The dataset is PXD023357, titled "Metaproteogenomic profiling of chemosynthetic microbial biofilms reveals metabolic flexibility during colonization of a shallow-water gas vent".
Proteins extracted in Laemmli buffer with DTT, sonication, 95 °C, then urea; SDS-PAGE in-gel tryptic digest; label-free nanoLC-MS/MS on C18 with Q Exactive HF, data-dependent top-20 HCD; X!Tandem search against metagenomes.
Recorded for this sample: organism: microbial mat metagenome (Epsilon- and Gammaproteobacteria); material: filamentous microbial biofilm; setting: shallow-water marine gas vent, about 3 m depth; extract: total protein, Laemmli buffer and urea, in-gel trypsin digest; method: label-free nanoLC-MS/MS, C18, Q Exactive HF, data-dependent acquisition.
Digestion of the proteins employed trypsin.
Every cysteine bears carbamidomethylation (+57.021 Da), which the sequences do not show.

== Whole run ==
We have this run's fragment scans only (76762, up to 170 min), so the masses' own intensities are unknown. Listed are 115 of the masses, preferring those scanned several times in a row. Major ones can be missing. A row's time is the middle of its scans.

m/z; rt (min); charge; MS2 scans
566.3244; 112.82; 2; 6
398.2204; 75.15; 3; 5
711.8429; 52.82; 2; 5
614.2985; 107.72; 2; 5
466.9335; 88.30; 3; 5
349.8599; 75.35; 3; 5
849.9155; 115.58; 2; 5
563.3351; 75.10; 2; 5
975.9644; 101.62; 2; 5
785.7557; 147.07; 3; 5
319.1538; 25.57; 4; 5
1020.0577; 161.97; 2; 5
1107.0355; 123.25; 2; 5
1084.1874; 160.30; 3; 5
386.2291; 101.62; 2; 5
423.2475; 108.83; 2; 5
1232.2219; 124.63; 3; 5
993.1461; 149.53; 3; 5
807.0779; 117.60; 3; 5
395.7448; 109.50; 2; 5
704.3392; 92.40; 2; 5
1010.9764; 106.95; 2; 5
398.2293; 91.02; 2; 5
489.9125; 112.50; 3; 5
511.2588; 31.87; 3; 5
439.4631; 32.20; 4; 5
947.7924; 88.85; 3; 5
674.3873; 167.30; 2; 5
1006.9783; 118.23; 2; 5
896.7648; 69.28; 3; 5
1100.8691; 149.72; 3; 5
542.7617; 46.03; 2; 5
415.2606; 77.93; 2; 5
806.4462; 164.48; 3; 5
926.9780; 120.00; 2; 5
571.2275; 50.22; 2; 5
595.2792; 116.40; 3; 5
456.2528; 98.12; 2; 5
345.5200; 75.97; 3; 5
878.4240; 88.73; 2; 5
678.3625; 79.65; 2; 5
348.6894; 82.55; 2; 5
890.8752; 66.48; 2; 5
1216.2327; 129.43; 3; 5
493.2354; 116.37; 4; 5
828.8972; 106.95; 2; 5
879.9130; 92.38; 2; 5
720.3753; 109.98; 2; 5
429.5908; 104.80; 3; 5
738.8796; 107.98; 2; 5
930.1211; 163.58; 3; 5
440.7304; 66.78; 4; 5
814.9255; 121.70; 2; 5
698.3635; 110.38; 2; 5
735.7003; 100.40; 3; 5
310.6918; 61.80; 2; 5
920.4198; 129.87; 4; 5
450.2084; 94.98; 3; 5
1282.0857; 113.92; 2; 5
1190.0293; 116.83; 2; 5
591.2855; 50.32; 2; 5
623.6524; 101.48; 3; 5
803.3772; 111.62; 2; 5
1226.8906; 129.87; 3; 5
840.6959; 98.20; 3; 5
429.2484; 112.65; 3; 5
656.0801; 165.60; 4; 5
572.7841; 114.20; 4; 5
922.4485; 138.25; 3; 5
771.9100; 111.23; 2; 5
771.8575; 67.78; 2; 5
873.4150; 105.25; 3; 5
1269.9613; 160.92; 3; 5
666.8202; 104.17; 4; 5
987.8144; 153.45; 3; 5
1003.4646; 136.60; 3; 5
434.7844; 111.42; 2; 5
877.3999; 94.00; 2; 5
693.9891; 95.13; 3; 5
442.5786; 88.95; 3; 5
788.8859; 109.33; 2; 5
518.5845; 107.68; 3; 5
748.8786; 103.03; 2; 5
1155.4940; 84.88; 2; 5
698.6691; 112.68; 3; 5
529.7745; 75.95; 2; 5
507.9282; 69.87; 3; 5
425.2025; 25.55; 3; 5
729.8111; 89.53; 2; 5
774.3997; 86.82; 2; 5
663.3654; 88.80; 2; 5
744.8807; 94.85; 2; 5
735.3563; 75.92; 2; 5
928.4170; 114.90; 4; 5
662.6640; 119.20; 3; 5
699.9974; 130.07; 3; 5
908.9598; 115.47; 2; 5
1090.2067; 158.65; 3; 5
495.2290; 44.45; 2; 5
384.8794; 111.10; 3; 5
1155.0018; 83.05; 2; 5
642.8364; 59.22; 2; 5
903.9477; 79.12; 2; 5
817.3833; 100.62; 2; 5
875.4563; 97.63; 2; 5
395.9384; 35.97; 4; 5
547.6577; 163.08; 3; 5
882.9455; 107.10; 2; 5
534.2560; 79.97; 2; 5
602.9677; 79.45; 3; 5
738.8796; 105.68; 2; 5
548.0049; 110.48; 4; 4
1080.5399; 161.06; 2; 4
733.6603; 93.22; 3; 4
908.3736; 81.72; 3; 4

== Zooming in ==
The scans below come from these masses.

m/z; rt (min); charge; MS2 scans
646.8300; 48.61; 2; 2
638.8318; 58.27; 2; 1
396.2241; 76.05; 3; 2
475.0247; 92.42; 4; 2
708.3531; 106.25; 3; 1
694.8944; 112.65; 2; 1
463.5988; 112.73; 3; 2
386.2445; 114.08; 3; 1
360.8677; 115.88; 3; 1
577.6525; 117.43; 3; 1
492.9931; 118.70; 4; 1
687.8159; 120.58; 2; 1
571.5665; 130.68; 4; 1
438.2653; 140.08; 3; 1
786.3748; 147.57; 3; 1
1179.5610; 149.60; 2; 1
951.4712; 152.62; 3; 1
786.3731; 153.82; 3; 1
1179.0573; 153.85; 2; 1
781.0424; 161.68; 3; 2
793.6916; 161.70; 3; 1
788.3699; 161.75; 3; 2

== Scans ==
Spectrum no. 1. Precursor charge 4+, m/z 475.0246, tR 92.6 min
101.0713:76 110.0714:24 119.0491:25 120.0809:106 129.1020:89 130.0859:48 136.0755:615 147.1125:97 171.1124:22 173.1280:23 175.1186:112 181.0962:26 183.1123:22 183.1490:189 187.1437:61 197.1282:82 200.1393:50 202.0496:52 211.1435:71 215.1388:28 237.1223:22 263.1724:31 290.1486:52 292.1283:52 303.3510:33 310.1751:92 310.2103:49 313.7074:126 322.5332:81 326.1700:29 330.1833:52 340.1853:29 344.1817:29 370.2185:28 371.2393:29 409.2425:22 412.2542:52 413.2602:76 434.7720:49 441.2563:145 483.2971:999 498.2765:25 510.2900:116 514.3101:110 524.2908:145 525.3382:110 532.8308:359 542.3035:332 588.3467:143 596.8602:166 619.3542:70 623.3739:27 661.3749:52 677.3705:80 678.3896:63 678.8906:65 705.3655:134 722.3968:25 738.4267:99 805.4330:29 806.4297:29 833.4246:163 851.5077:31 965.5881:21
Assigned peaks: 101.0713 = Imm-Q, 120.0809 = b2-NH3++, 136.0755 = Imm-Y, 175.1186 = y1+, 183.1490 = PI-CO internal, 197.1282 = VP internal, 211.1435 = PI internal, 292.1283 = YQ internal, 310.2103 = VPI internal, 313.7074 = y5++, 322.5332 = y8+++, 340.1853 = PIE internal, 344.1817 = b7-H2O++, 370.2185 = b4+, 371.2393 = y3+, 413.2602 = a5+, 434.7720 = y7++, 441.2563 = b5+, 483.2971 = y8++, 514.3101 = a6+, 524.2908 = b6-H2O+, 532.8308 = y9++, 542.3035 = b6+, 588.3467 = y10-NH3++, 596.8602 = y10++, 677.3705 = a7+, 678.3896 = y11++, 678.8906 = y11++ isotope, 705.3655 = b7+, 738.4267 = y6-NH3+, 805.4330 = a8+, 806.4297 = a8+ isotope, 833.4246 = b8+, 851.5077 = y7-NH3+, 965.5881 = y8+
Plausible peptides: {"RVGGATYQVPIEVRPVR": 0.99}

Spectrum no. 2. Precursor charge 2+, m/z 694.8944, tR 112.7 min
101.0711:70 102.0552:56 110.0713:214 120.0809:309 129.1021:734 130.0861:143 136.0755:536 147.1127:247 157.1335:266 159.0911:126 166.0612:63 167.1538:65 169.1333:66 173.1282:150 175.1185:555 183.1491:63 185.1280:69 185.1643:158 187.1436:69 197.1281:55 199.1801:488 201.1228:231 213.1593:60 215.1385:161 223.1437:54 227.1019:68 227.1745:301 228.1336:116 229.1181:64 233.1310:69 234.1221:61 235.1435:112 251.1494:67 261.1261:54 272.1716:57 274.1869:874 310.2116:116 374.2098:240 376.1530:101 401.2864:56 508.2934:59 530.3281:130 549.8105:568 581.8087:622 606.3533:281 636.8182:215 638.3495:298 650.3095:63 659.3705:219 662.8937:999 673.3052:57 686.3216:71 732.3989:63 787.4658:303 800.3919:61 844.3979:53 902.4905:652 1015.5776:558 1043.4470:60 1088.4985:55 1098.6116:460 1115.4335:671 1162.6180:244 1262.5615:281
Assigned peaks: 102.0552 = Imm-E, 175.1185 = y1+, 199.1801 = a2+, 227.1745 = b2+, 310.2116 = b3-CH4SO+, 374.2098 = b3+, 376.1530 = M[+15.9949]ID internal, 401.2864 = y3+, 508.2934 = y8++, 530.3281 = y4+, 549.8105 = y9-CH4SO++, 581.8087 = y9++, 606.3533 = y10-CH4SO++, 638.3495 = y10++, 659.3705 = y5+, 662.8937 = parent-CH4SO++, 787.4658 = y6+, 902.4905 = y7+, 1015.5776 = y8+, 1098.6116 = y9-CH4SO+, 1162.6180 = y9+
Plausible peptides: {"LLM[+15.9949]IDKEELLR": 0.99}

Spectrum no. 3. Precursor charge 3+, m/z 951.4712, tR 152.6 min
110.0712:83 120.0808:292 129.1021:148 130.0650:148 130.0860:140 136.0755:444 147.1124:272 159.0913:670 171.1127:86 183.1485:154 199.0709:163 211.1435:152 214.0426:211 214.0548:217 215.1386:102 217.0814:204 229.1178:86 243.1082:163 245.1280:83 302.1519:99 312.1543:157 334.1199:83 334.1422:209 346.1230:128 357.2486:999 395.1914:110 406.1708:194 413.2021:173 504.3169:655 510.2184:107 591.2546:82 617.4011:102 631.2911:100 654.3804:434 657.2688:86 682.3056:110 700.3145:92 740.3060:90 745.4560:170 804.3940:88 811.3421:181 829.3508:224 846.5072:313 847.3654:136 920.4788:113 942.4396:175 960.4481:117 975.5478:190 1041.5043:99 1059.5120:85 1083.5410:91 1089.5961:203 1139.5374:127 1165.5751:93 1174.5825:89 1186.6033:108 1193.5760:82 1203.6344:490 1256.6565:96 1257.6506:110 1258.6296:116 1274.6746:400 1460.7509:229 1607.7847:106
Assigned peaks: 120.0808 = Imm-F, 129.1021 = y1-H2O+, 130.0860 = y1-NH3+, 147.1124 = y1+, 159.0913 = Imm-W, 183.1485 = PI-CO internal, 199.0709 = b2-H2O+, 211.1435 = PI internal, 215.1386 = IT internal, 217.0814 = b2+, 245.1280 = FP internal, 312.1543 = b3-H2O+, 334.1199 = M[+15.9949]W internal, 334.1422 = SVM[+15.9949] internal, 346.1230 = TDE internal, 357.2486 = y3+, 413.2021 = b4-H2O+, 504.3169 = y4+, 617.4011 = y5+, 657.2688 = b6-H2O+, 745.4560 = y7+, 804.3940 = y14++, 829.3508 = b8-H2O+, 846.5072 = y8+, 847.3654 = b8+, 942.4396 = b9-H2O+, 960.4481 = b9+, 975.5478 = y9+, 1041.5043 = b10-H2O+, 1059.5120 = b10+, 1089.5961 = y10+, 1186.6033 = y11-NH3+, 1203.6344 = y11+, 1256.6565 = y12-H2O+, 1257.6506 = y12-NH3+, 1274.6746 = y12+, 1460.7509 = y13+, 1607.7847 = y14+
Plausible peptides: {"ESITDETALVSVM[+15.9949]WANNETGAIFPIK": 0.99}

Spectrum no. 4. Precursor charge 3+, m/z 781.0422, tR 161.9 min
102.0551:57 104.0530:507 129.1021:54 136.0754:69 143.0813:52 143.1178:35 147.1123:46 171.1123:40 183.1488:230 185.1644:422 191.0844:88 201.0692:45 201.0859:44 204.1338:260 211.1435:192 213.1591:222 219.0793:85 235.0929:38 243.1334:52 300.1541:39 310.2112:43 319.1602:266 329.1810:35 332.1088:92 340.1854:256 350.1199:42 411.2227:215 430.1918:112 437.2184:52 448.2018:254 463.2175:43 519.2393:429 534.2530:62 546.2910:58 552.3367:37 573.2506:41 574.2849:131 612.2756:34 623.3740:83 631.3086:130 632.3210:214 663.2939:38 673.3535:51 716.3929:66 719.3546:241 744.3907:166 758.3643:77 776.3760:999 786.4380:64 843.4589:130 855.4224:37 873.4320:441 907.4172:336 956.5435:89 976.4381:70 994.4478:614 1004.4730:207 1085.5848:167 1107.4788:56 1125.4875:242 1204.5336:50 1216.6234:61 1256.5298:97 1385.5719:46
Assigned peaks: 102.0551 = Imm-E, 104.0530 = Imm-M, 129.1021 = y1-H2O+, 136.0754 = Imm-Y, 143.1178 = GI-CO internal, 147.1123 = y1+, 171.1123 = GI internal, 183.1488 = LP-CO internal, 185.1644 = a2+, 191.0844 = MS-CO internal, 201.0692 = MS-H2O internal, 201.0859 = EA internal, 204.1338 = y2+, 211.1435 = LP internal, 213.1591 = b2+, 219.0793 = MS internal, 243.1334 = IE internal, 300.1541 = GIE internal, 310.2112 = b3+, 319.1602 = y3+, 329.1810 = GSLA internal, 332.1088 = MMS-H2O internal, 340.1854 = PIE internal, 350.1199 = MMS internal, 411.2227 = PIEA internal, 430.1918 = y4-H2O+, 448.2018 = y4+, 463.2175 = YGIE internal, 519.2393 = y5+, 552.3367 = b5+, 574.2849 = PIEAY internal, 623.3740 = b6+, 631.3086 = PIEAYG internal, 632.3210 = y6+, 719.3546 = y7+, 758.3643 = y8-H2O+, 776.3760 = y8+, 786.4380 = b7+, 843.4589 = b8+, 907.4172 = y9+, 956.5435 = b9+, 976.4381 = y10-H2O+, 994.4478 = y10+, 1085.5848 = b10+, 1107.4788 = y11-H2O+, 1125.4875 = y11+, 1216.6234 = b11+, 1256.5298 = y12+, 1385.5719 = y13+
Plausible peptides: {"VLPIEAYGIEMMSMGSLAEDGK": 0.99}

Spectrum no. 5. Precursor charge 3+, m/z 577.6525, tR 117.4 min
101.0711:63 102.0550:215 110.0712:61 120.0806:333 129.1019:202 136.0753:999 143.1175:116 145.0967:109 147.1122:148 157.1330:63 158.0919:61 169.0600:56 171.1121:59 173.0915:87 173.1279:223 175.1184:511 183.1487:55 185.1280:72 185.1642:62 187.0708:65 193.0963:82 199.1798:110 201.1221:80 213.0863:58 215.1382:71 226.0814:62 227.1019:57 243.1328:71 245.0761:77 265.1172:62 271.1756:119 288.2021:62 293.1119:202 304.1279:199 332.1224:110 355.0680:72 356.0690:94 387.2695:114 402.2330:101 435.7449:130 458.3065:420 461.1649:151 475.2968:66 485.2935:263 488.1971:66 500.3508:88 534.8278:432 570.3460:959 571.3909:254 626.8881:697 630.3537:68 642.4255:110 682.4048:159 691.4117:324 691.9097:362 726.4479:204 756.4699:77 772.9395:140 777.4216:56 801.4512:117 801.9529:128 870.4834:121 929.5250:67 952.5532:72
Assigned peaks: 102.0550 = a1+, 136.0753 = Imm-Y, 143.1175 = AV-CO internal, 157.1330 = LA-CO internal, 158.0919 = y1-NH3+, 169.0600 = b2-H2O+, 171.1121 = AV internal, 175.1184 = y1+, 185.1280 = LA internal, 187.0708 = b2+, 215.1382 = EL-CO internal, 227.1019 = PE internal, 243.1328 = EL internal, 265.1172 = YE-CO internal, 271.1756 = y2-NH3+, 288.2021 = y2+, 293.1119 = YE internal, 332.1224 = b3-H2O+, 461.1649 = b4-H2O+, 485.2935 = y8++, 500.3508 = y4+, 534.8278 = y9++, 570.3460 = y10++, 626.8881 = y11++, 682.4048 = y12-H2O++, 691.4117 = y12++, 691.9097 = y12++ isotope, 726.4479 = y6+, 772.9395 = y13++, 801.4512 = y14++, 801.9529 = y14++ isotope, 952.5532 = y8-NH3+
Plausible peptides: {"EGYELAVSRPEVIIR": 0.99}

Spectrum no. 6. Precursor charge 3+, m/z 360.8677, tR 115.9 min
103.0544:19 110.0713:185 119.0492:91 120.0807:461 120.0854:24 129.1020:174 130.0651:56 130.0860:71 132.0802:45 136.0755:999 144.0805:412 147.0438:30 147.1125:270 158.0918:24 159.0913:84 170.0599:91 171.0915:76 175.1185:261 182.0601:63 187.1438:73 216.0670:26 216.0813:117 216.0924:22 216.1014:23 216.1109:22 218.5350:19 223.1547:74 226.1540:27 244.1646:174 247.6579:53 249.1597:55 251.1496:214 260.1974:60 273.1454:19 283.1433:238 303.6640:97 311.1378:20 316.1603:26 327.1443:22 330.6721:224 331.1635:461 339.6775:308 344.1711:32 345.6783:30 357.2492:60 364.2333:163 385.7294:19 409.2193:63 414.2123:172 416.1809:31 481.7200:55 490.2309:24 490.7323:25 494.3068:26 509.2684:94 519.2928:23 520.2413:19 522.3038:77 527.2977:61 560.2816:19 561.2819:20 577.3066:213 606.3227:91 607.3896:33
Assigned peaks: 110.0713 = Imm-H, 120.0807 = Imm-F, 129.1020 = y1-H2O+, 130.0860 = y1-NH3+, 136.0755 = Imm-Y, 147.1125 = y1+, 226.1540 = y2-H2O+, 244.1646 = y2+, 247.6579 = y4++, 283.1433 = a2+, 311.1378 = b2+, 357.2492 = y3+, 364.2333 = LHI internal, 385.7294 = y6++, 414.2123 = YLH internal, 494.3068 = y4+, 527.2977 = YLHI internal, 561.2819 = FYLH internal, 607.3896 = y5+
Plausible peptides: {"YFYLHIPK": 0.99}

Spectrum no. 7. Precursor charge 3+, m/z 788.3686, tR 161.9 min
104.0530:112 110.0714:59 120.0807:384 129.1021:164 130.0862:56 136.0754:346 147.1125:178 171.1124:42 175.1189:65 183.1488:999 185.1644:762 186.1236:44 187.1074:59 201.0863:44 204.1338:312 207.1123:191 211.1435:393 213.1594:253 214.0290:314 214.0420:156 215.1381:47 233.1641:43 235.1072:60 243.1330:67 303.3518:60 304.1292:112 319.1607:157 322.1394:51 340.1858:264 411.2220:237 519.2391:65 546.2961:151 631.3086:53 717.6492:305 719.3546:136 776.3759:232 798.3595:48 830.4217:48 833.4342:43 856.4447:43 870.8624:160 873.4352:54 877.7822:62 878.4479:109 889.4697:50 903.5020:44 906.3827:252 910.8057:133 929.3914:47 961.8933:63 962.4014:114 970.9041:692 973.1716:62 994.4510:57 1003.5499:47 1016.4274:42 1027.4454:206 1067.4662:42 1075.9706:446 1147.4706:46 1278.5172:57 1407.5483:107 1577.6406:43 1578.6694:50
Assigned peaks: no ion series assigned
Plausible peptides: no peptide assigned

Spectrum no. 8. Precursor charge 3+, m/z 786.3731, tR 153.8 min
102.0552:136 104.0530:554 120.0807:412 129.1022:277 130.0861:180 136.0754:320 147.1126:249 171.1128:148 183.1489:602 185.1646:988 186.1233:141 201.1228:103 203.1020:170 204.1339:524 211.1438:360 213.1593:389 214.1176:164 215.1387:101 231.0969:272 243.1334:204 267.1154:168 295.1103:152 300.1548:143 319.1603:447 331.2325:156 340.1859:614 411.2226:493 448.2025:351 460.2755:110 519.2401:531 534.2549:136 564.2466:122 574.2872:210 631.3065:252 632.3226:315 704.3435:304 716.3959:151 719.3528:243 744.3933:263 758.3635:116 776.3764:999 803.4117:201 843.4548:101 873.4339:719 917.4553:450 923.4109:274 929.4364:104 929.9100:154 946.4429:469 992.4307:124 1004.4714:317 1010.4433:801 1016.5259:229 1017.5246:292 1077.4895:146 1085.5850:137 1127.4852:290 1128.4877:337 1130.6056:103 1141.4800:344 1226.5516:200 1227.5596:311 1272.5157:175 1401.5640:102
Compared with scan 4, this peptide measures about 15.99 Da heavier. The peaks in common include that scan's y1+, y2+, y3+, y4+, y5+, y6+, y7+ and y8+. Moved by the same mass: that scan's y9+ to 923.4109, y10+ to 1010.4433, y11+ to 1141.4800, y12+ to 1272.5157, y13+ to 1401.5640.
Assigned peaks: 102.0552 = Imm-E, 104.0530 = Imm-M, 129.1022 = y1-H2O+, 130.0861 = y1-NH3+, 136.0754 = Imm-Y, 147.1126 = y1+, 171.1128 = GI internal, 183.1489 = LP-CO internal, 185.1646 = a2+, 186.1233 = y2-H2O+, 201.1228 = SL internal, 204.1339 = y2+, 211.1438 = LP internal, 213.1593 = b2+, 215.1387 = IE-CO internal, 243.1334 = IE internal, 300.1548 = GIE internal, 319.1603 = y3+, 340.1859 = PIE internal, 411.2226 = PIEA internal, 448.2025 = y4+, 519.2401 = y5+, 574.2872 = PIEAY internal, 631.3065 = PIEAYG internal, 632.3226 = y6+, 719.3528 = y7+, 758.3635 = y8-H2O+, 776.3764 = y8+, 843.4548 = b8+, 923.4109 = y9+, 946.4429 = y10-CH4SO+, 992.4307 = y10-H2O+, 1010.4433 = y10+, 1077.4895 = y11-CH4SO+, 1085.5850 = b10+, 1141.4800 = y11+, 1272.5157 = y12+, 1401.5640 = y13+
Plausible peptides: {"VLPIEAYGIEMMSM[+15.9949]GSLAEDGK": 0.99}

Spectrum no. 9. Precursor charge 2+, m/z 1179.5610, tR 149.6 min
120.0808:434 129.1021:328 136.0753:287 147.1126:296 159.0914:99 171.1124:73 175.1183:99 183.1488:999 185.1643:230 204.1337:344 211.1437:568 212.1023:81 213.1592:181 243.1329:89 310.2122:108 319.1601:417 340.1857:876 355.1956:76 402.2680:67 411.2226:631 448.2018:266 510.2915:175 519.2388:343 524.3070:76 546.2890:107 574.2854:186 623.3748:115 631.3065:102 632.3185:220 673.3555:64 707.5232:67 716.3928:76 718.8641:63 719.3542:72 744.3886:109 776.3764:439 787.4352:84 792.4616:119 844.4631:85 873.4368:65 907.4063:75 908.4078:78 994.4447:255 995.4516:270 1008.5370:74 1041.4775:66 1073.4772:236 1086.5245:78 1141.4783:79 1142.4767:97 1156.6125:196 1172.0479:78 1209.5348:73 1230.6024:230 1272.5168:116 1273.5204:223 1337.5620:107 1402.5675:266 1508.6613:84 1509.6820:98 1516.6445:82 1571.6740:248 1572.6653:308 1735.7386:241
Assigned peaks: 129.1021 = y1-H2O+, 136.0753 = Imm-Y, 147.1126 = y1+, 185.1643 = a2+, 204.1337 = y2+, 213.1592 = b2+, 310.2122 = b3+, 319.1601 = y3+, 340.1857 = PIE internal, 411.2226 = PIEA internal, 448.2018 = y4+, 519.2388 = y5+, 574.2854 = PIEAY internal, 623.3748 = b6+, 631.3065 = PIEAYG internal, 632.3185 = y6+, 719.3542 = y7+, 776.3764 = y8+, 907.4063 = y9+, 908.4078 = y9+ isotope, 994.4447 = y10+, 995.4516 = y10+ isotope, 1141.4783 = y11+, 1142.4767 = y11+ isotope, 1272.5168 = y12+, 1273.5204 = y12+ isotope, 1337.5620 = y13-CH4SO+, 1571.6740 = y15+, 1572.6653 = y15+ isotope
Plausible peptides: {"VLPIEAYGIEMM[+15.9949]SMGSLAEDGK selected as M+1": 0.85, "VLPIEAYGIEM[+15.9949]MSMGSLAEDGK selected as M+1": 0.10}
Too few site-determining ions to place the modification firmly.

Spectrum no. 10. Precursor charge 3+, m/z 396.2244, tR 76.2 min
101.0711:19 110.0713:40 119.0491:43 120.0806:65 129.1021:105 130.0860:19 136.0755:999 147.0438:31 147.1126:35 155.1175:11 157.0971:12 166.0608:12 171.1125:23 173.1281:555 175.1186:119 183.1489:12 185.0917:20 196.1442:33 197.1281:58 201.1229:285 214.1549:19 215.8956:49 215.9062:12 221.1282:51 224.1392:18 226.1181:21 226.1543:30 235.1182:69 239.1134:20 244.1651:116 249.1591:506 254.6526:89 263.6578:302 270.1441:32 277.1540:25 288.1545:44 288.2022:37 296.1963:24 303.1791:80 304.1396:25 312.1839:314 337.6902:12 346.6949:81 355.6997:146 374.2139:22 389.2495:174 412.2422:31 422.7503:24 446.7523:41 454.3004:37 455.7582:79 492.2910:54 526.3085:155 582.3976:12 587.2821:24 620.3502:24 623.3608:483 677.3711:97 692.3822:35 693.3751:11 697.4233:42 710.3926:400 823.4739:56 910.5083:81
Assigned peaks: 110.0713 = Imm-H, 136.0755 = Imm-Y, 157.0971 = SP-CO internal, 173.1281 = IS-CO internal, 175.1186 = y1+, 185.0917 = SP internal, 201.1229 = IS internal, 235.1182 = PH internal, 239.1134 = HT internal, 249.1591 = a2+, 254.6526 = y4-H2O++, 263.6578 = y4++, 270.1441 = SLS-H2O internal, 277.1540 = b2+, 288.1545 = SLS internal, 288.2022 = y2+, 303.1791 = y5-H2O++, 312.1839 = y5++, 346.6949 = y6-H2O++, 355.6997 = y6++, 389.2495 = y3+, 412.2422 = y7++, 446.7523 = y8-H2O++, 455.7582 = y8++, 526.3085 = y4+, 623.3608 = y5+, 692.3822 = y6-H2O+, 710.3926 = y6+, 823.4739 = y7+, 910.5083 = y8+
Plausible peptides: {"YISLSPHTIR": 0.99}

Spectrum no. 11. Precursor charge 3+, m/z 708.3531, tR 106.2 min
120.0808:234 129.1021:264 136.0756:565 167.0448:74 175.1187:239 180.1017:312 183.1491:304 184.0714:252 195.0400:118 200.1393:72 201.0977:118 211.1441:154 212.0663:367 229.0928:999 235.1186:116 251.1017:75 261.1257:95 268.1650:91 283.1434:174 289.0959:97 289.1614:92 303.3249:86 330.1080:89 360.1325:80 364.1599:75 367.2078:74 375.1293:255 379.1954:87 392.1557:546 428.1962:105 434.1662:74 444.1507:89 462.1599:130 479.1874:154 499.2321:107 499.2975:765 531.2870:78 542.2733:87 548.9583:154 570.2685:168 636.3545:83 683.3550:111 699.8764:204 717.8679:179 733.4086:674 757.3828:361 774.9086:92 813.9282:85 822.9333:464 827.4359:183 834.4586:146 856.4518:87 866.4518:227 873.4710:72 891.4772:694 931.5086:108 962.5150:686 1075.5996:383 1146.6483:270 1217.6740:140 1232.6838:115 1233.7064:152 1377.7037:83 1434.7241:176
Assigned peaks: 136.0756 = Imm-Y, 175.1187 = y1+, 183.1491 = PI-CO internal, 201.0977 = a2+, 211.1441 = PI internal, 212.0663 = b2-NH3+, 229.0928 = b2+, 235.1186 = PH internal, 251.1017 = YS internal, 268.1650 = PIG internal, 289.0959 = GCA internal, 289.1614 = y2+, 360.1325 = GCAA internal, 364.1599 = a3+, 367.2078 = y6++, 375.1293 = b3-NH3+, 392.1557 = b3+, 428.1962 = PIGC internal, 462.1599 = b4-NH3+, 479.1874 = b4+, 499.2321 = PIGCA internal, 499.2975 = y4+, 570.2685 = PIGCAA internal, 636.3545 = y5+, 717.8679 = y14++, 733.4086 = y6+, 813.9282 = y16-H2O++, 822.9333 = y16++, 834.4586 = y7+, 866.4518 = y17++, 873.4710 = y8-H2O+, 891.4772 = y8+, 962.5150 = y9+, 1075.5996 = y10+, 1217.6740 = y12+, 1377.7037 = y13+, 1434.7241 = y14+
Plausible peptides: {"NNYSPIGCAALAGTPHPINR": 0.99}

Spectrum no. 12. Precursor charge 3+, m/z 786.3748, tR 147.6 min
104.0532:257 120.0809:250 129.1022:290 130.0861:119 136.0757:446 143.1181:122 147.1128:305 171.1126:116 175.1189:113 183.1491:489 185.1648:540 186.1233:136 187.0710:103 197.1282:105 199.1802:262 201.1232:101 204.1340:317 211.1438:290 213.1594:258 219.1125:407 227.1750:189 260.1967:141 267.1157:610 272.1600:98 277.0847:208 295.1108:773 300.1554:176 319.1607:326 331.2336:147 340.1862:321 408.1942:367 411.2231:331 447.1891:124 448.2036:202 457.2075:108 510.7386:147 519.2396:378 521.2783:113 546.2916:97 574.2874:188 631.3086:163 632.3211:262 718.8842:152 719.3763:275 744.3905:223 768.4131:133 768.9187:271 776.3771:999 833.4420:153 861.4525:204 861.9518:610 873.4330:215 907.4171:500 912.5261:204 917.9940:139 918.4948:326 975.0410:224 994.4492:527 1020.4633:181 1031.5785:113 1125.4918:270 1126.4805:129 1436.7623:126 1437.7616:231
Same precursor as scan 8, but 6 min earlier. A modification may sit on another residue here, which would move the fragments between the two sites. Shared peaks include that scan's b2+, y1+, y2+, y3+, y4+, y5+, y6+ and y8+.
Assigned peaks: 104.0532 = Imm-M, 129.1022 = y1-H2O+, 130.0861 = y1-NH3+, 136.0757 = Imm-Y, 147.1128 = y1+, 185.1648 = a2+, 186.1233 = y2-H2O+, 204.1340 = y2+, 213.1594 = b2+, 272.1600 = SLA internal, 300.1554 = GIE internal, 319.1607 = y3+, 340.1862 = PIE internal, 411.2231 = PIEA internal, 447.1891 = GIEM[+15.9949] internal, 448.2036 = y4+, 519.2396 = y5+, 574.2874 = PIEAY internal, 631.3086 = PIEAYG internal, 632.3211 = y6+, 776.3771 = y8+, 907.4171 = y9+, 994.4492 = y10+, 1125.4918 = y11+
Plausible peptides: {"VLPIEAYGIEM[+15.9949]MSMGSLAEDGK": 0.95}
Probably co-isolated: YMILLGEVGGTEEYKVIEAIK [z=3] - 260.1967 = y2+, 295.1108 = b2+, 331.2336 = y3+, 408.1942 = b3+, 521.2783 = b4+, 1436.7623 = y13+

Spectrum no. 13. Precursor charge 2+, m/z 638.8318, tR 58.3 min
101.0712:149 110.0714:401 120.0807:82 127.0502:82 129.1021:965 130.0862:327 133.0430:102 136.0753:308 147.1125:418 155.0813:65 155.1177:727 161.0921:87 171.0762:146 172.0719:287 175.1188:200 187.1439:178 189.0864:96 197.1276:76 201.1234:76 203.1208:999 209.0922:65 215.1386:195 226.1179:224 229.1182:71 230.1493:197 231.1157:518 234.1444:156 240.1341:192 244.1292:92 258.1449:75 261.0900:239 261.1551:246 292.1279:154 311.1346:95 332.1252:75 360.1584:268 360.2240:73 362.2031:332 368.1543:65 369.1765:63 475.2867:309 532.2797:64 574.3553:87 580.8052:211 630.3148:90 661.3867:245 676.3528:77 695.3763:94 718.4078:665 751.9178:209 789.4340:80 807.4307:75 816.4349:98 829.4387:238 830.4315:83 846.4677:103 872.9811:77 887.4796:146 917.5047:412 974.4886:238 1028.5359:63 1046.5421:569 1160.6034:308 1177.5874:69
Assigned peaks: 101.0712 = Imm-Q, 129.1021 = y1-H2O+, 130.0862 = y1-NH3+, 147.1125 = y1+, 187.1439 = LT-CO internal, 197.1276 = LT-H2O internal, 203.1208 = a2+, 215.1386 = LT internal, 231.1157 = b2+, 244.1292 = y2-NH3+, 261.0900 = ME internal, 261.1551 = y2+, 332.1252 = MEA internal, 360.1584 = b3+, 362.2031 = y3+, 475.2867 = y4+, 574.3553 = y5+, 630.3148 = parent-NH3++, 661.3867 = y6+, 718.4078 = y7+, 829.4387 = y8-NH3+, 846.4677 = y8+, 917.5047 = y9+, 1028.5359 = y10-H2O+, 1046.5421 = y10+, 1177.5874 = y11+
Plausible peptides: {"VMEAQGSVLTNK": 0.99}

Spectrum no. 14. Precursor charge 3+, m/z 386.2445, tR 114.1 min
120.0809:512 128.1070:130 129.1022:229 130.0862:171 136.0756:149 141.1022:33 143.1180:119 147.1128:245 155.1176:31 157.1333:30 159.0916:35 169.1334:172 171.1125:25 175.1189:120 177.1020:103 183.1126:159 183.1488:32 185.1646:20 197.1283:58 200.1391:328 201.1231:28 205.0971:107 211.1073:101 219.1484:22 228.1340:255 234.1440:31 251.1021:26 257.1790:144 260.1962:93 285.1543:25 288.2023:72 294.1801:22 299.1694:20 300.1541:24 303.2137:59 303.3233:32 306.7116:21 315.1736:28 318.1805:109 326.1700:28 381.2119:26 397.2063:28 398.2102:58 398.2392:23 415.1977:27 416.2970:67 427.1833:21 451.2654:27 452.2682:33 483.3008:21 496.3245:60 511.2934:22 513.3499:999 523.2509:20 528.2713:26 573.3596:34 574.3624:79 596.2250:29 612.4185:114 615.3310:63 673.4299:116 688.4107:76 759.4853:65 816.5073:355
Assigned peaks: 120.0809 = Imm-F, 129.1022 = y1-H2O+, 130.0862 = y1-NH3+, 143.1180 = IG-CO internal, 147.1128 = y1+, 169.1334 = VP-CO internal, 171.1125 = IG internal, 177.1020 = GF-CO internal, 197.1283 = VP internal, 200.1391 = a2+, 205.0971 = GF internal, 211.1073 = b2-NH3+, 228.1340 = b2+, 257.1790 = y4++, 285.1543 = NIG internal, 303.2137 = y2+, 306.7116 = y5++, 318.1805 = IGF internal, 381.2119 = b4-NH3+, 398.2392 = b4+, 416.2970 = y3+, 496.3245 = y4-NH3+, 513.3499 = y4+, 612.4185 = y5+, 759.4853 = y6+, 816.5073 = y7+
Plausible peptides: {"LNIGFVPIRK": 0.99}

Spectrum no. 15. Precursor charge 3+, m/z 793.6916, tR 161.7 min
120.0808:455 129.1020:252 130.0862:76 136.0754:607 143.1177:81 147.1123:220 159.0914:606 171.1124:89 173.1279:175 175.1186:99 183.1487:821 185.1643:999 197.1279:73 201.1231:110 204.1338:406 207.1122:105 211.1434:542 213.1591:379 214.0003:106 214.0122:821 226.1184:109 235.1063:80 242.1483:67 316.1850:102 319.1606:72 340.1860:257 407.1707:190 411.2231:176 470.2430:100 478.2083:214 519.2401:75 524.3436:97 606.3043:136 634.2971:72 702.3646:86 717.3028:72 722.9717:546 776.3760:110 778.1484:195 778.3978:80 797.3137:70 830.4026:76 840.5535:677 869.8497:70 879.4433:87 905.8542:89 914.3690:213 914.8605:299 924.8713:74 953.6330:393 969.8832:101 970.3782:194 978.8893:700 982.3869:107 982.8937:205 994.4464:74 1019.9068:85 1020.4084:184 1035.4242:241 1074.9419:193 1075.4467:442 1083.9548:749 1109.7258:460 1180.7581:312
Compared with scan 4, the neutral mass is about 37.95 Da heavier. Recurring here: scan 4's b2+, y1+, y2+, y3+, y5+, y8+ and y10+.
Assigned peaks: 129.1020 = y1-H2O+, 130.0862 = y1-NH3+, 136.0754 = Imm-Y, 147.1123 = y1+, 185.1643 = a2+, 204.1338 = y2+, 213.1591 = b2+, 319.1606 = y3+, 340.1860 = PIE internal, 411.2231 = PIEA internal, 519.2401 = y5+, 722.9717 = y20+++, 776.3760 = y8+, 797.3137 = y15++, 905.8542 = y17-NH3++, 914.3690 = y17++, 969.8832 = y18-H2O++, 970.3782 = y18-NH3++, 978.8893 = y18++, 994.4464 = y10+, 1035.4242 = y19++, 1074.9419 = y20-H2O++, 1075.4467 = y20-NH3++, 1083.9548 = y20++
Plausible peptides: {"VLPIEAYGIEMMSMGSLAEDGK with a calcium ion in place of two protons (+37.947 Da) (unlocalised)": 0.90}

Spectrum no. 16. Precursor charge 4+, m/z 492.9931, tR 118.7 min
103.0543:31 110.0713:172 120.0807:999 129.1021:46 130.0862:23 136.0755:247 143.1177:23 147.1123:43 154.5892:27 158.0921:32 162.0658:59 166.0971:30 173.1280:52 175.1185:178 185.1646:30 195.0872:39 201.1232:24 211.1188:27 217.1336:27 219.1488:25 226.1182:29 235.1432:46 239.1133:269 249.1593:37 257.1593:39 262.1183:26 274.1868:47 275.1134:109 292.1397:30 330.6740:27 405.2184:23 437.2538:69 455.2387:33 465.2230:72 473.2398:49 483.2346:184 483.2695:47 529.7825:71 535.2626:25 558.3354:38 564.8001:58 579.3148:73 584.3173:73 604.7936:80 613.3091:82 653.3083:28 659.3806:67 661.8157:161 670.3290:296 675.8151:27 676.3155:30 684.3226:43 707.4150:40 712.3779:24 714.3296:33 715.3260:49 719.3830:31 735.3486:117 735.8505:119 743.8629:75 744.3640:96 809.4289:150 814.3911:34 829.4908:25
Assigned peaks: 110.0713 = Imm-H, 120.0807 = Imm-F, 136.0755 = Imm-Y, 158.0921 = y1-NH3+, 175.1185 = y1+, 211.1188 = a2+, 226.1182 = PQ internal, 239.1133 = b2+, 257.1593 = y2-NH3+, 262.1183 = FN internal, 274.1868 = y2+, 405.2184 = y6++, 437.2538 = y3+, 455.2387 = a4+, 465.2230 = b4-H2O+, 483.2346 = b4+, 483.2695 = y7++, 564.8001 = y8++, 584.3173 = y4+, 604.7936 = y9-NH3++, 613.3091 = y9++, 661.8157 = y10-NH3++, 670.3290 = y10++, 684.3226 = b11-H2O++, 712.3779 = y5+, 735.3486 = y11-NH3++, 735.8505 = y11-NH3++ isotope, 743.8629 = y11++, 744.3640 = y11++ isotope, 809.4289 = y6+
Plausible peptides: {"HTPFFNN[-17.0265]YRPQFYVR": 0.70, "anything else": 0.30}

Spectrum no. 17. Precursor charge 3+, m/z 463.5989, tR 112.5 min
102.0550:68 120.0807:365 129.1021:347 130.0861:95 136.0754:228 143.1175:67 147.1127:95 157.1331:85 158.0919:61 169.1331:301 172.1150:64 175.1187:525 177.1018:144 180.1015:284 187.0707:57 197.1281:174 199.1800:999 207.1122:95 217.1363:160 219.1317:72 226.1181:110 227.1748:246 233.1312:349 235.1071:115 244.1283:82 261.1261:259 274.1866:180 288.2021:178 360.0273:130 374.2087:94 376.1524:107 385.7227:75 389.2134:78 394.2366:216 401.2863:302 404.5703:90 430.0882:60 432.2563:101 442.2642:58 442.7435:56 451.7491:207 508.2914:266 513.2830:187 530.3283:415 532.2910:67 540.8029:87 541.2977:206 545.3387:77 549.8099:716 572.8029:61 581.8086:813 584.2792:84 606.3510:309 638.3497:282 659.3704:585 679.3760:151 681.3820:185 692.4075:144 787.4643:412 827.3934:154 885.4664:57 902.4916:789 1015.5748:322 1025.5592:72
The same neutral mass as scan 2, in a different charge state and at about the same time. Shared peaks include scan 2's y4+, y5+, y6+, y7+, y8+, y8++, y9++ and y10++.
Assigned peaks: 102.0550 = Imm-E, 158.0919 = y1-NH3+, 175.1187 = y1+, 199.1800 = a2+, 227.1748 = b2+, 233.1312 = LM[+15.9949]-CO internal, 244.1283 = DK internal, 261.1261 = LM[+15.9949] internal, 288.2021 = y2+, 374.2087 = b3+, 376.1524 = M[+15.9949]ID internal, 385.7227 = y6-NH3++, 394.2366 = y6++, 401.2863 = y3+, 442.2642 = parent-CH4SO+++, 442.7435 = y7-H2O++, 451.7491 = y7++, 508.2914 = y8++, 530.3283 = y4+, 549.8099 = y9-CH4SO++, 572.8029 = y9-H2O++, 581.8086 = y9++, 606.3510 = y10-CH4SO++, 638.3497 = y10++, 659.3704 = y5+, 787.4643 = y6+, 885.4664 = y7-NH3+, 902.4916 = y7+, 1015.5748 = y8+
Plausible peptides: {"LLM[+15.9949]IDKEELLR": 0.99}

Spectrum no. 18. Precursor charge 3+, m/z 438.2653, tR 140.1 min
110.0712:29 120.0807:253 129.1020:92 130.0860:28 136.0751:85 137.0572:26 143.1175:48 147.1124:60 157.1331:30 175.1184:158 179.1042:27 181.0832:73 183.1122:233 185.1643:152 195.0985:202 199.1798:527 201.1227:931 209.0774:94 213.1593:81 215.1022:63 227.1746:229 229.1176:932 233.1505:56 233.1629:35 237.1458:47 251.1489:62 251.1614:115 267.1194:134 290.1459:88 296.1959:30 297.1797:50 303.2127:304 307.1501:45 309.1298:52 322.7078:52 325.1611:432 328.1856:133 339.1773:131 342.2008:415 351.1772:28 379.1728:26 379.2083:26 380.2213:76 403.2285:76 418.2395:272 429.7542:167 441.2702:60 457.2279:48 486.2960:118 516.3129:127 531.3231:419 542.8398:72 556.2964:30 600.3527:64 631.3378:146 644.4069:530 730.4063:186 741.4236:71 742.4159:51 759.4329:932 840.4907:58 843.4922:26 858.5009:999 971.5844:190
Assigned peaks: 129.1020 = y1-H2O+, 130.0860 = y1-NH3+, 147.1124 = y1+, 185.1643 = IV-CO internal, 199.1798 = LI-CO internal, 201.1227 = a2+, 213.1593 = IV internal, 215.1022 = VD internal, 227.1746 = LI internal, 229.1176 = b2+, 303.2127 = y2+, 322.7078 = y5++, 328.1856 = IVD internal, 342.2008 = b3+, 380.2213 = y6++, 418.2395 = y3+, 429.7542 = y7++, 441.2702 = DLIV internal, 457.2279 = DLID internal, 486.2960 = y8++, 531.3231 = y4+, 542.8398 = y9++, 600.3527 = y10++, 644.4069 = y5+, 741.4236 = y6-H2O+, 759.4329 = y6+, 840.4907 = y7-H2O+, 858.5009 = y7+, 971.5844 = y8+
Plausible peptides: {"IDLIVDLIDRK": 0.99}

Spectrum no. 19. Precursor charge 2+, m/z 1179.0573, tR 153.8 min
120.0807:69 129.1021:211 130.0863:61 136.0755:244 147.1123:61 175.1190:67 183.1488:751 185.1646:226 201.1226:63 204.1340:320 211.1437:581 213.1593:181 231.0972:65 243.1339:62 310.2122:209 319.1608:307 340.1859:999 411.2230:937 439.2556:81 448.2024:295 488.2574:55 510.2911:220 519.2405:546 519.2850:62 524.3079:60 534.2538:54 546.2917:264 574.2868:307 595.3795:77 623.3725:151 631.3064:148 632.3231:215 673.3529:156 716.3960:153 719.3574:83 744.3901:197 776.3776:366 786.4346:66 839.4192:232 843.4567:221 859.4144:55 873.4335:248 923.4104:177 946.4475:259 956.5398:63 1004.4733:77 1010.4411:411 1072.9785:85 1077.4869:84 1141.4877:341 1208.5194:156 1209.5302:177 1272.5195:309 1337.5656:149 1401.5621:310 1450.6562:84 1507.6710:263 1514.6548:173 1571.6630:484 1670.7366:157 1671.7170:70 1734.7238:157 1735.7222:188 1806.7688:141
The same neutral mass as scan 12, at another charge, but 6 min later. A modification may sit on another residue here, which would move the fragments between the two sites. The peaks in common include that scan's b2+, y1+, y2+, y3+, y4+, y5+, y6+ and y8+.
Assigned peaks: 129.1021 = y1-H2O+, 130.0863 = y1-NH3+, 136.0755 = Imm-Y, 147.1123 = y1+, 183.1488 = LP-CO internal, 185.1646 = a2+, 201.1226 = SL internal, 204.1340 = y2+, 211.1437 = LP internal, 213.1593 = b2+, 243.1339 = IE internal, 310.2122 = b3+, 319.1608 = y3+, 340.1859 = PIE internal, 411.2230 = PIEA internal, 448.2024 = y4+, 519.2405 = y5+, 574.2868 = PIEAY internal, 595.3795 = a6+, 623.3725 = b6+, 631.3064 = PIEAYG internal, 632.3231 = y6+, 719.3574 = y7+, 776.3776 = y8+, 786.4346 = b7+, 843.4567 = b8+, 859.4144 = y9-CH4SO+, 923.4104 = y9+, 946.4475 = y10-CH4SO+, 956.5398 = b9+, 1010.4411 = y10+, 1072.9785 = y20++, 1077.4869 = y11-CH4SO+, 1141.4877 = y11+, 1208.5194 = y12-CH4SO+, 1209.5302 = y12-CH4SO+ isotope, 1272.5195 = y12+, 1337.5656 = y13-CH4SO+, 1401.5621 = y13+, 1450.6562 = y14-CH4SO+, 1507.6710 = y15-CH4SO+, 1514.6548 = y14+, 1571.6630 = y15+, 1670.7366 = y16-CH4SO+, 1734.7238 = y16+, 1735.7222 = y16+ isotope
Plausible peptides: {"VLPIEAYGIEMMSM[+15.9949]GSLAEDGK": 0.99}

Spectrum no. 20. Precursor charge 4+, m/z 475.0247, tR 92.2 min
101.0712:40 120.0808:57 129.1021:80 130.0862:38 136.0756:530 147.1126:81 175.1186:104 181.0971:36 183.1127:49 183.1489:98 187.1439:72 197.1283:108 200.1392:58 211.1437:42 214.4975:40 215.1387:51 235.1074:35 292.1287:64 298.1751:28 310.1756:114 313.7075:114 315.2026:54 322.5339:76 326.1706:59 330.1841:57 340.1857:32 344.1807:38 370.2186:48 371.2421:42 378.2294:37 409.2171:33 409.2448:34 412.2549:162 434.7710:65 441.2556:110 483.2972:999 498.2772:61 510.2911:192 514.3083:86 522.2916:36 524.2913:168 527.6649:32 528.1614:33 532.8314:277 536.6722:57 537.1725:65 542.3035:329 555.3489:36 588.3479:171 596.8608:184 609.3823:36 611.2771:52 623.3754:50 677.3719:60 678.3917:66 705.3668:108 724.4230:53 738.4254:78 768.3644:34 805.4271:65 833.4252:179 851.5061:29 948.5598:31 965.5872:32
The same precursor as scan 1 and at about the same time. Recurring here: that scan's y5++, y7++, y8+, y8++, y8+++, y9++, y10++ and y11++.
Assigned peaks: 101.0712 = Imm-Q, 120.0808 = b2-NH3++, 136.0756 = Imm-Y, 175.1186 = y1+, 183.1489 = PI-CO internal, 197.1283 = VP internal, 211.1437 = PI internal, 292.1287 = YQ internal, 313.7075 = y5++, 322.5339 = y8+++, 340.1857 = PIE internal, 344.1807 = b7-H2O++, 370.2186 = b4+, 371.2421 = y3+, 378.2294 = y6++, 434.7710 = y7++, 441.2556 = b5+, 483.2972 = y8++, 514.3083 = a6+, 524.2913 = b6-H2O+, 532.8314 = y9++, 542.3035 = b6+, 588.3479 = y10-NH3++, 596.8608 = y10++, 609.3823 = y5-NH3+, 677.3719 = a7+, 678.3917 = y11++, 705.3668 = b7+, 738.4254 = y6-NH3+, 805.4271 = a8+, 833.4252 = b8+, 851.5061 = y7-NH3+, 948.5598 = y8-NH3+, 965.5872 = y8+
Plausible peptides: {"RVGGATYQVPIEVRPVR": 0.99}

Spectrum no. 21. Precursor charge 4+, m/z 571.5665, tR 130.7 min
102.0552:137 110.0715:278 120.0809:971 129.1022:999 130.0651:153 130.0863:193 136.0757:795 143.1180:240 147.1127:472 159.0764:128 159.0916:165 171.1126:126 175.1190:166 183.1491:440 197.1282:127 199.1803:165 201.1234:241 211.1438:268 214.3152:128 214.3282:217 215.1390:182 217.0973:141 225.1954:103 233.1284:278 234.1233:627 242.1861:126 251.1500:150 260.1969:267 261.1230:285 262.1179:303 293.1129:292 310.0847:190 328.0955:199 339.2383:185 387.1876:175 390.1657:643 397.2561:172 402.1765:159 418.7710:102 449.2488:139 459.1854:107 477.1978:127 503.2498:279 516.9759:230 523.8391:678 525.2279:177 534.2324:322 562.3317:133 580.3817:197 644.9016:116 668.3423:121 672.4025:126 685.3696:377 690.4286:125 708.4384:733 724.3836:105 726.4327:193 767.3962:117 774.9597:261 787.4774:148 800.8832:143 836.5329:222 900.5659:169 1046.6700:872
Assigned peaks: 102.0552 = Imm-E, 110.0715 = Imm-H, 120.0809 = Imm-F, 129.1022 = y1-H2O+, 130.0863 = y1-NH3+, 136.0757 = Imm-Y, 143.1180 = GI-CO internal, 147.1127 = y1+, 159.0764 = TG internal, 171.1126 = GI internal, 183.1491 = IP-CO internal, 197.1282 = TL-H2O internal, 211.1438 = IP internal, 215.1390 = TL internal, 233.1284 = PY-CO internal, 234.1233 = a2+, 242.1861 = y2-H2O+, 251.1500 = LH internal, 260.1969 = y2+, 261.1230 = PY internal, 262.1179 = b2+, 293.1129 = YE internal, 339.2383 = PIK internal, 387.1876 = TGID internal, 390.1657 = PYE internal, 397.2561 = y3+, 402.1765 = b4-H2O+, 418.7710 = y7++, 449.2488 = PTLH internal, 477.1978 = SPYE internal, 503.2498 = PYEI internal, 516.9759 = y13+++, 523.8391 = y9++, 562.3317 = PTLHI internal, 580.3817 = y10++, 644.9016 = y11++, 690.4286 = y6-H2O+, 708.4384 = y6+, 726.4327 = y12++, 774.9597 = y13++, 836.5329 = y7+, 1046.6700 = y9+
Plausible peptides: {"NFTGIDSPYEIPIKPTLHIK": 0.99}

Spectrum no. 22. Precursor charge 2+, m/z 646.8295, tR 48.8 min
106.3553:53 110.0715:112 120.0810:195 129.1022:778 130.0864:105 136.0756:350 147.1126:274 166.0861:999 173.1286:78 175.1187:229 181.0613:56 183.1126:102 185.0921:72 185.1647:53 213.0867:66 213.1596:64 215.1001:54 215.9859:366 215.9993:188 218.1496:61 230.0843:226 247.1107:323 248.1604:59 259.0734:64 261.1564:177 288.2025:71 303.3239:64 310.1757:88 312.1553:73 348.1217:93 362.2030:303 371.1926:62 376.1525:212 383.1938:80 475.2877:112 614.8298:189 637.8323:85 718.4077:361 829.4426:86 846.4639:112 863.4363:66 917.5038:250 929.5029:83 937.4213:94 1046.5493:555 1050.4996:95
Compared with scan 13, the neutral mass is about 16.00 Da heavier. The peaks in common include scan 13's y1+, y2+, y3+, y4+, y7+, y8+, y9+ and y10+. Shifted by that mass: scan 13's b2+ to 247.1107, b3+ to 376.1525.
Assigned peaks: 129.1022 = y1-H2O+, 130.0864 = y1-NH3+, 147.1126 = y1+, 183.1126 = b2-CH4SO+, 247.1107 = b2+, 261.1564 = y2+, 312.1553 = b3-CH4SO+, 348.1217 = M[+15.9949]EA internal, 362.2030 = y3+, 376.1525 = b3+, 383.1938 = b4-CH4SO+, 475.2877 = y4+, 614.8298 = parent-CH4SO++, 718.4077 = y7+, 829.4426 = y8-NH3+, 846.4639 = y8+, 917.5038 = y9+, 1046.5493 = y10+
Plausible peptides: {"VM[+15.9949]EAQGSVLTNK": 0.99}

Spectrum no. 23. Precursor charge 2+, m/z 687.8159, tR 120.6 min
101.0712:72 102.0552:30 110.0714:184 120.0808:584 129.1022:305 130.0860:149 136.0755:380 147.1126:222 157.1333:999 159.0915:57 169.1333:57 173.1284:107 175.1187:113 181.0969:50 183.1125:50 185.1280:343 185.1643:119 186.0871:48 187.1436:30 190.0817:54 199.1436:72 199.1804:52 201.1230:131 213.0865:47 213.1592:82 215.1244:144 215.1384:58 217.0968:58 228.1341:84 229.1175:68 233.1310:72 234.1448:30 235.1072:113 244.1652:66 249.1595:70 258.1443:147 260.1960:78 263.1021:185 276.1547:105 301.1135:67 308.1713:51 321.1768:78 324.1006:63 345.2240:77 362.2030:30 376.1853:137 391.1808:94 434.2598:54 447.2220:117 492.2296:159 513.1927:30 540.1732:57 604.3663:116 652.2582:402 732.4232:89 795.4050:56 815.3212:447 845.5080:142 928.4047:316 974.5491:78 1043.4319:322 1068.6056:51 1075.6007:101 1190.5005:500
Assigned peaks: 102.0552 = Imm-E, 120.0808 = Imm-F, 129.1022 = y1-H2O+, 130.0860 = y1-NH3+, 136.0755 = Imm-Y, 147.1126 = y1+, 157.1333 = a2+, 185.1280 = b2+, 201.1230 = DL-CO internal, 229.1175 = DL internal, 235.1072 = FD-CO internal, 258.1443 = y2-H2O+, 263.1021 = FD internal, 276.1547 = y2+, 324.1006 = YC internal, 376.1853 = IFD internal, 391.1808 = y3+, 447.2220 = b4+, 492.2296 = y4+, 540.1732 = YCTD internal, 652.2582 = y5+, 815.3212 = y6+, 928.4047 = y7+, 1043.4319 = y8+, 1190.5005 = y9+
Plausible peptides: {"AIFDLYCTDEK": 0.99}

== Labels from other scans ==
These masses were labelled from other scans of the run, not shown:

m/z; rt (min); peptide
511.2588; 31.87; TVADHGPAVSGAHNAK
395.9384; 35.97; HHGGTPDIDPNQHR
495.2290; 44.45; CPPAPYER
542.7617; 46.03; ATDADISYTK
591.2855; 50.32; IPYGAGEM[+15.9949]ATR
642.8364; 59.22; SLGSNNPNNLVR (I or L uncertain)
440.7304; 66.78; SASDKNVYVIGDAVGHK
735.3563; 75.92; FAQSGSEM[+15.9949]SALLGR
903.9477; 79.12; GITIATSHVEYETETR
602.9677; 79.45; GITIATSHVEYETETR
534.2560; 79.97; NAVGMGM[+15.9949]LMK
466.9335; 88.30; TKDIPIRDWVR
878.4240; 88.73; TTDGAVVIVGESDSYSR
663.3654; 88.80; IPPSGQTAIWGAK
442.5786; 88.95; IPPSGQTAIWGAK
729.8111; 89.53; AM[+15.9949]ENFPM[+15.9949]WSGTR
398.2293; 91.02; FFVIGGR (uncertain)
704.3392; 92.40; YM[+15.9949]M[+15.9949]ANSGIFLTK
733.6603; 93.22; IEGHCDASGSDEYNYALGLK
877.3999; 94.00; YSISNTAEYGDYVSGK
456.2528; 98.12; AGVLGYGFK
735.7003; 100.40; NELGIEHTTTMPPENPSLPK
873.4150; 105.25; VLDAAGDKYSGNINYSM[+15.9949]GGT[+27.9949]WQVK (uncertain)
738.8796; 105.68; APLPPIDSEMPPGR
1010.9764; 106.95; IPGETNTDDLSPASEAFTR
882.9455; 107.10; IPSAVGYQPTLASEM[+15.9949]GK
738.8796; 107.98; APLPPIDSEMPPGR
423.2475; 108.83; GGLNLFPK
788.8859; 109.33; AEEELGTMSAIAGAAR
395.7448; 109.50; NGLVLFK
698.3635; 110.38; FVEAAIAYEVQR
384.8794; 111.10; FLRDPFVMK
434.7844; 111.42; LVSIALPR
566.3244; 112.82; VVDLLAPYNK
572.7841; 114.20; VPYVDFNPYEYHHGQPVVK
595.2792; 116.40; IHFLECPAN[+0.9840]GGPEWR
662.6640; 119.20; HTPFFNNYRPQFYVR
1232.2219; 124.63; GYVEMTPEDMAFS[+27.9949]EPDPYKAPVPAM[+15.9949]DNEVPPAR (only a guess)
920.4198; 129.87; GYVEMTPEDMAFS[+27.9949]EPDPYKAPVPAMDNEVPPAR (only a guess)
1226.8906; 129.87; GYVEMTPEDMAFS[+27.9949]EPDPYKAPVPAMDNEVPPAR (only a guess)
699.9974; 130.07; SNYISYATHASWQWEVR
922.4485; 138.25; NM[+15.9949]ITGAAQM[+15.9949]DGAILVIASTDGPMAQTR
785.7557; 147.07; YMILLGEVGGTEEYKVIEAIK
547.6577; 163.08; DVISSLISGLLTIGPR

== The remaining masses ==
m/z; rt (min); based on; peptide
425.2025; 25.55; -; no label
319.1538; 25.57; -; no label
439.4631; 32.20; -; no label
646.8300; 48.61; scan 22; VM[+15.9949]EAQGSVLTNK
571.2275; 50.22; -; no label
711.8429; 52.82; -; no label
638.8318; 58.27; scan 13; VMEAQGSVLTNK
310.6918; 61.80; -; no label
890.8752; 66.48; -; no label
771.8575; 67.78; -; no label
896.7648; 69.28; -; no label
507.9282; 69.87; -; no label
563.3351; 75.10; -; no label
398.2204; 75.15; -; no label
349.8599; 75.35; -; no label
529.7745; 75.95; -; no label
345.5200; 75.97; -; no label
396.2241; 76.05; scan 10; YISLSPHTIR
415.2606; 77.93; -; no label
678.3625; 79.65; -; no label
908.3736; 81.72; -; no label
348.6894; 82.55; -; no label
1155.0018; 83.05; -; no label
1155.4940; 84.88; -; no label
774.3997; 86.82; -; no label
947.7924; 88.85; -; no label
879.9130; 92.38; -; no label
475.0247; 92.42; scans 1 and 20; RVGGATYQVPIEVRPVR
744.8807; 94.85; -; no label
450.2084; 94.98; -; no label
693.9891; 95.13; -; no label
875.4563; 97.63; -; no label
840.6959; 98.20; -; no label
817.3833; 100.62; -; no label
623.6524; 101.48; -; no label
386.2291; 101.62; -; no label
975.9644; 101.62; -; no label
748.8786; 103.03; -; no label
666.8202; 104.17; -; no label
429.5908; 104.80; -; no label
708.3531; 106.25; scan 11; NNYSPIGCAALAGTPHPINR
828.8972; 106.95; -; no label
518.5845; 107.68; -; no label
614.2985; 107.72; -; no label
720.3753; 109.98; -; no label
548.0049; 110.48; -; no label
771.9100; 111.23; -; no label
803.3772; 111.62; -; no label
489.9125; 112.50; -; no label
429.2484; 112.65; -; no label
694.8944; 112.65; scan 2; LLM[+15.9949]IDKEELLR
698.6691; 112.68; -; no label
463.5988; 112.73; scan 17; LLM[+15.9949]IDKEELLR
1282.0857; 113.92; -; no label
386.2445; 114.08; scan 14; LNIGFVPIRK
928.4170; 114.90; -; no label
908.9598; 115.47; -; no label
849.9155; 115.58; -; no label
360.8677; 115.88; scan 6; YFYLHIPK
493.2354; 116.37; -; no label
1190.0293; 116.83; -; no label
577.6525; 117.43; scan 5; EGYELAVSRPEVIIR
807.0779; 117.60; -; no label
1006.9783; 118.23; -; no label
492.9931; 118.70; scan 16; HTPFFNN[-17.0265]YRPQFYVR (uncertain)
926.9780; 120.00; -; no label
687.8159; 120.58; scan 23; AIFDLYCTDEK
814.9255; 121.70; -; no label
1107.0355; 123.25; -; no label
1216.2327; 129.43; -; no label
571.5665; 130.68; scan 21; NFTGIDSPYEIPIKPTLHIK
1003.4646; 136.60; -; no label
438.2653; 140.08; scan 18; IDLIVDLIDRK
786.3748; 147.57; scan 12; VLPIEAYGIEM[+15.9949]MSMGSLAEDGK
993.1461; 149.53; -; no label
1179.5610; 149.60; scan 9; VLPIEAYGIEMM[+15.9949]SMGSLAEDGK selected as M+1 (site uncertain)
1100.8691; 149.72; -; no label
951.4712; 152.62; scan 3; ESITDETALVSVM[+15.9949]WANNETGAIFPIK
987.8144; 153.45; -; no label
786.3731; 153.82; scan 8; VLPIEAYGIEMMSM[+15.9949]GSLAEDGK
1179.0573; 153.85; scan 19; VLPIEAYGIEMMSM[+15.9949]GSLAEDGK
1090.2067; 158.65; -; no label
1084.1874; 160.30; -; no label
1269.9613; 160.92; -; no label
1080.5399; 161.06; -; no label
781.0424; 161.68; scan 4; VLPIEAYGIEMMSMGSLAEDGK
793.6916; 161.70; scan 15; VLPIEAYGIEMMSMGSLAEDGK plus a calcium ion in place of two protons (+37.947 Da), site not determined
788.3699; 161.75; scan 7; no label
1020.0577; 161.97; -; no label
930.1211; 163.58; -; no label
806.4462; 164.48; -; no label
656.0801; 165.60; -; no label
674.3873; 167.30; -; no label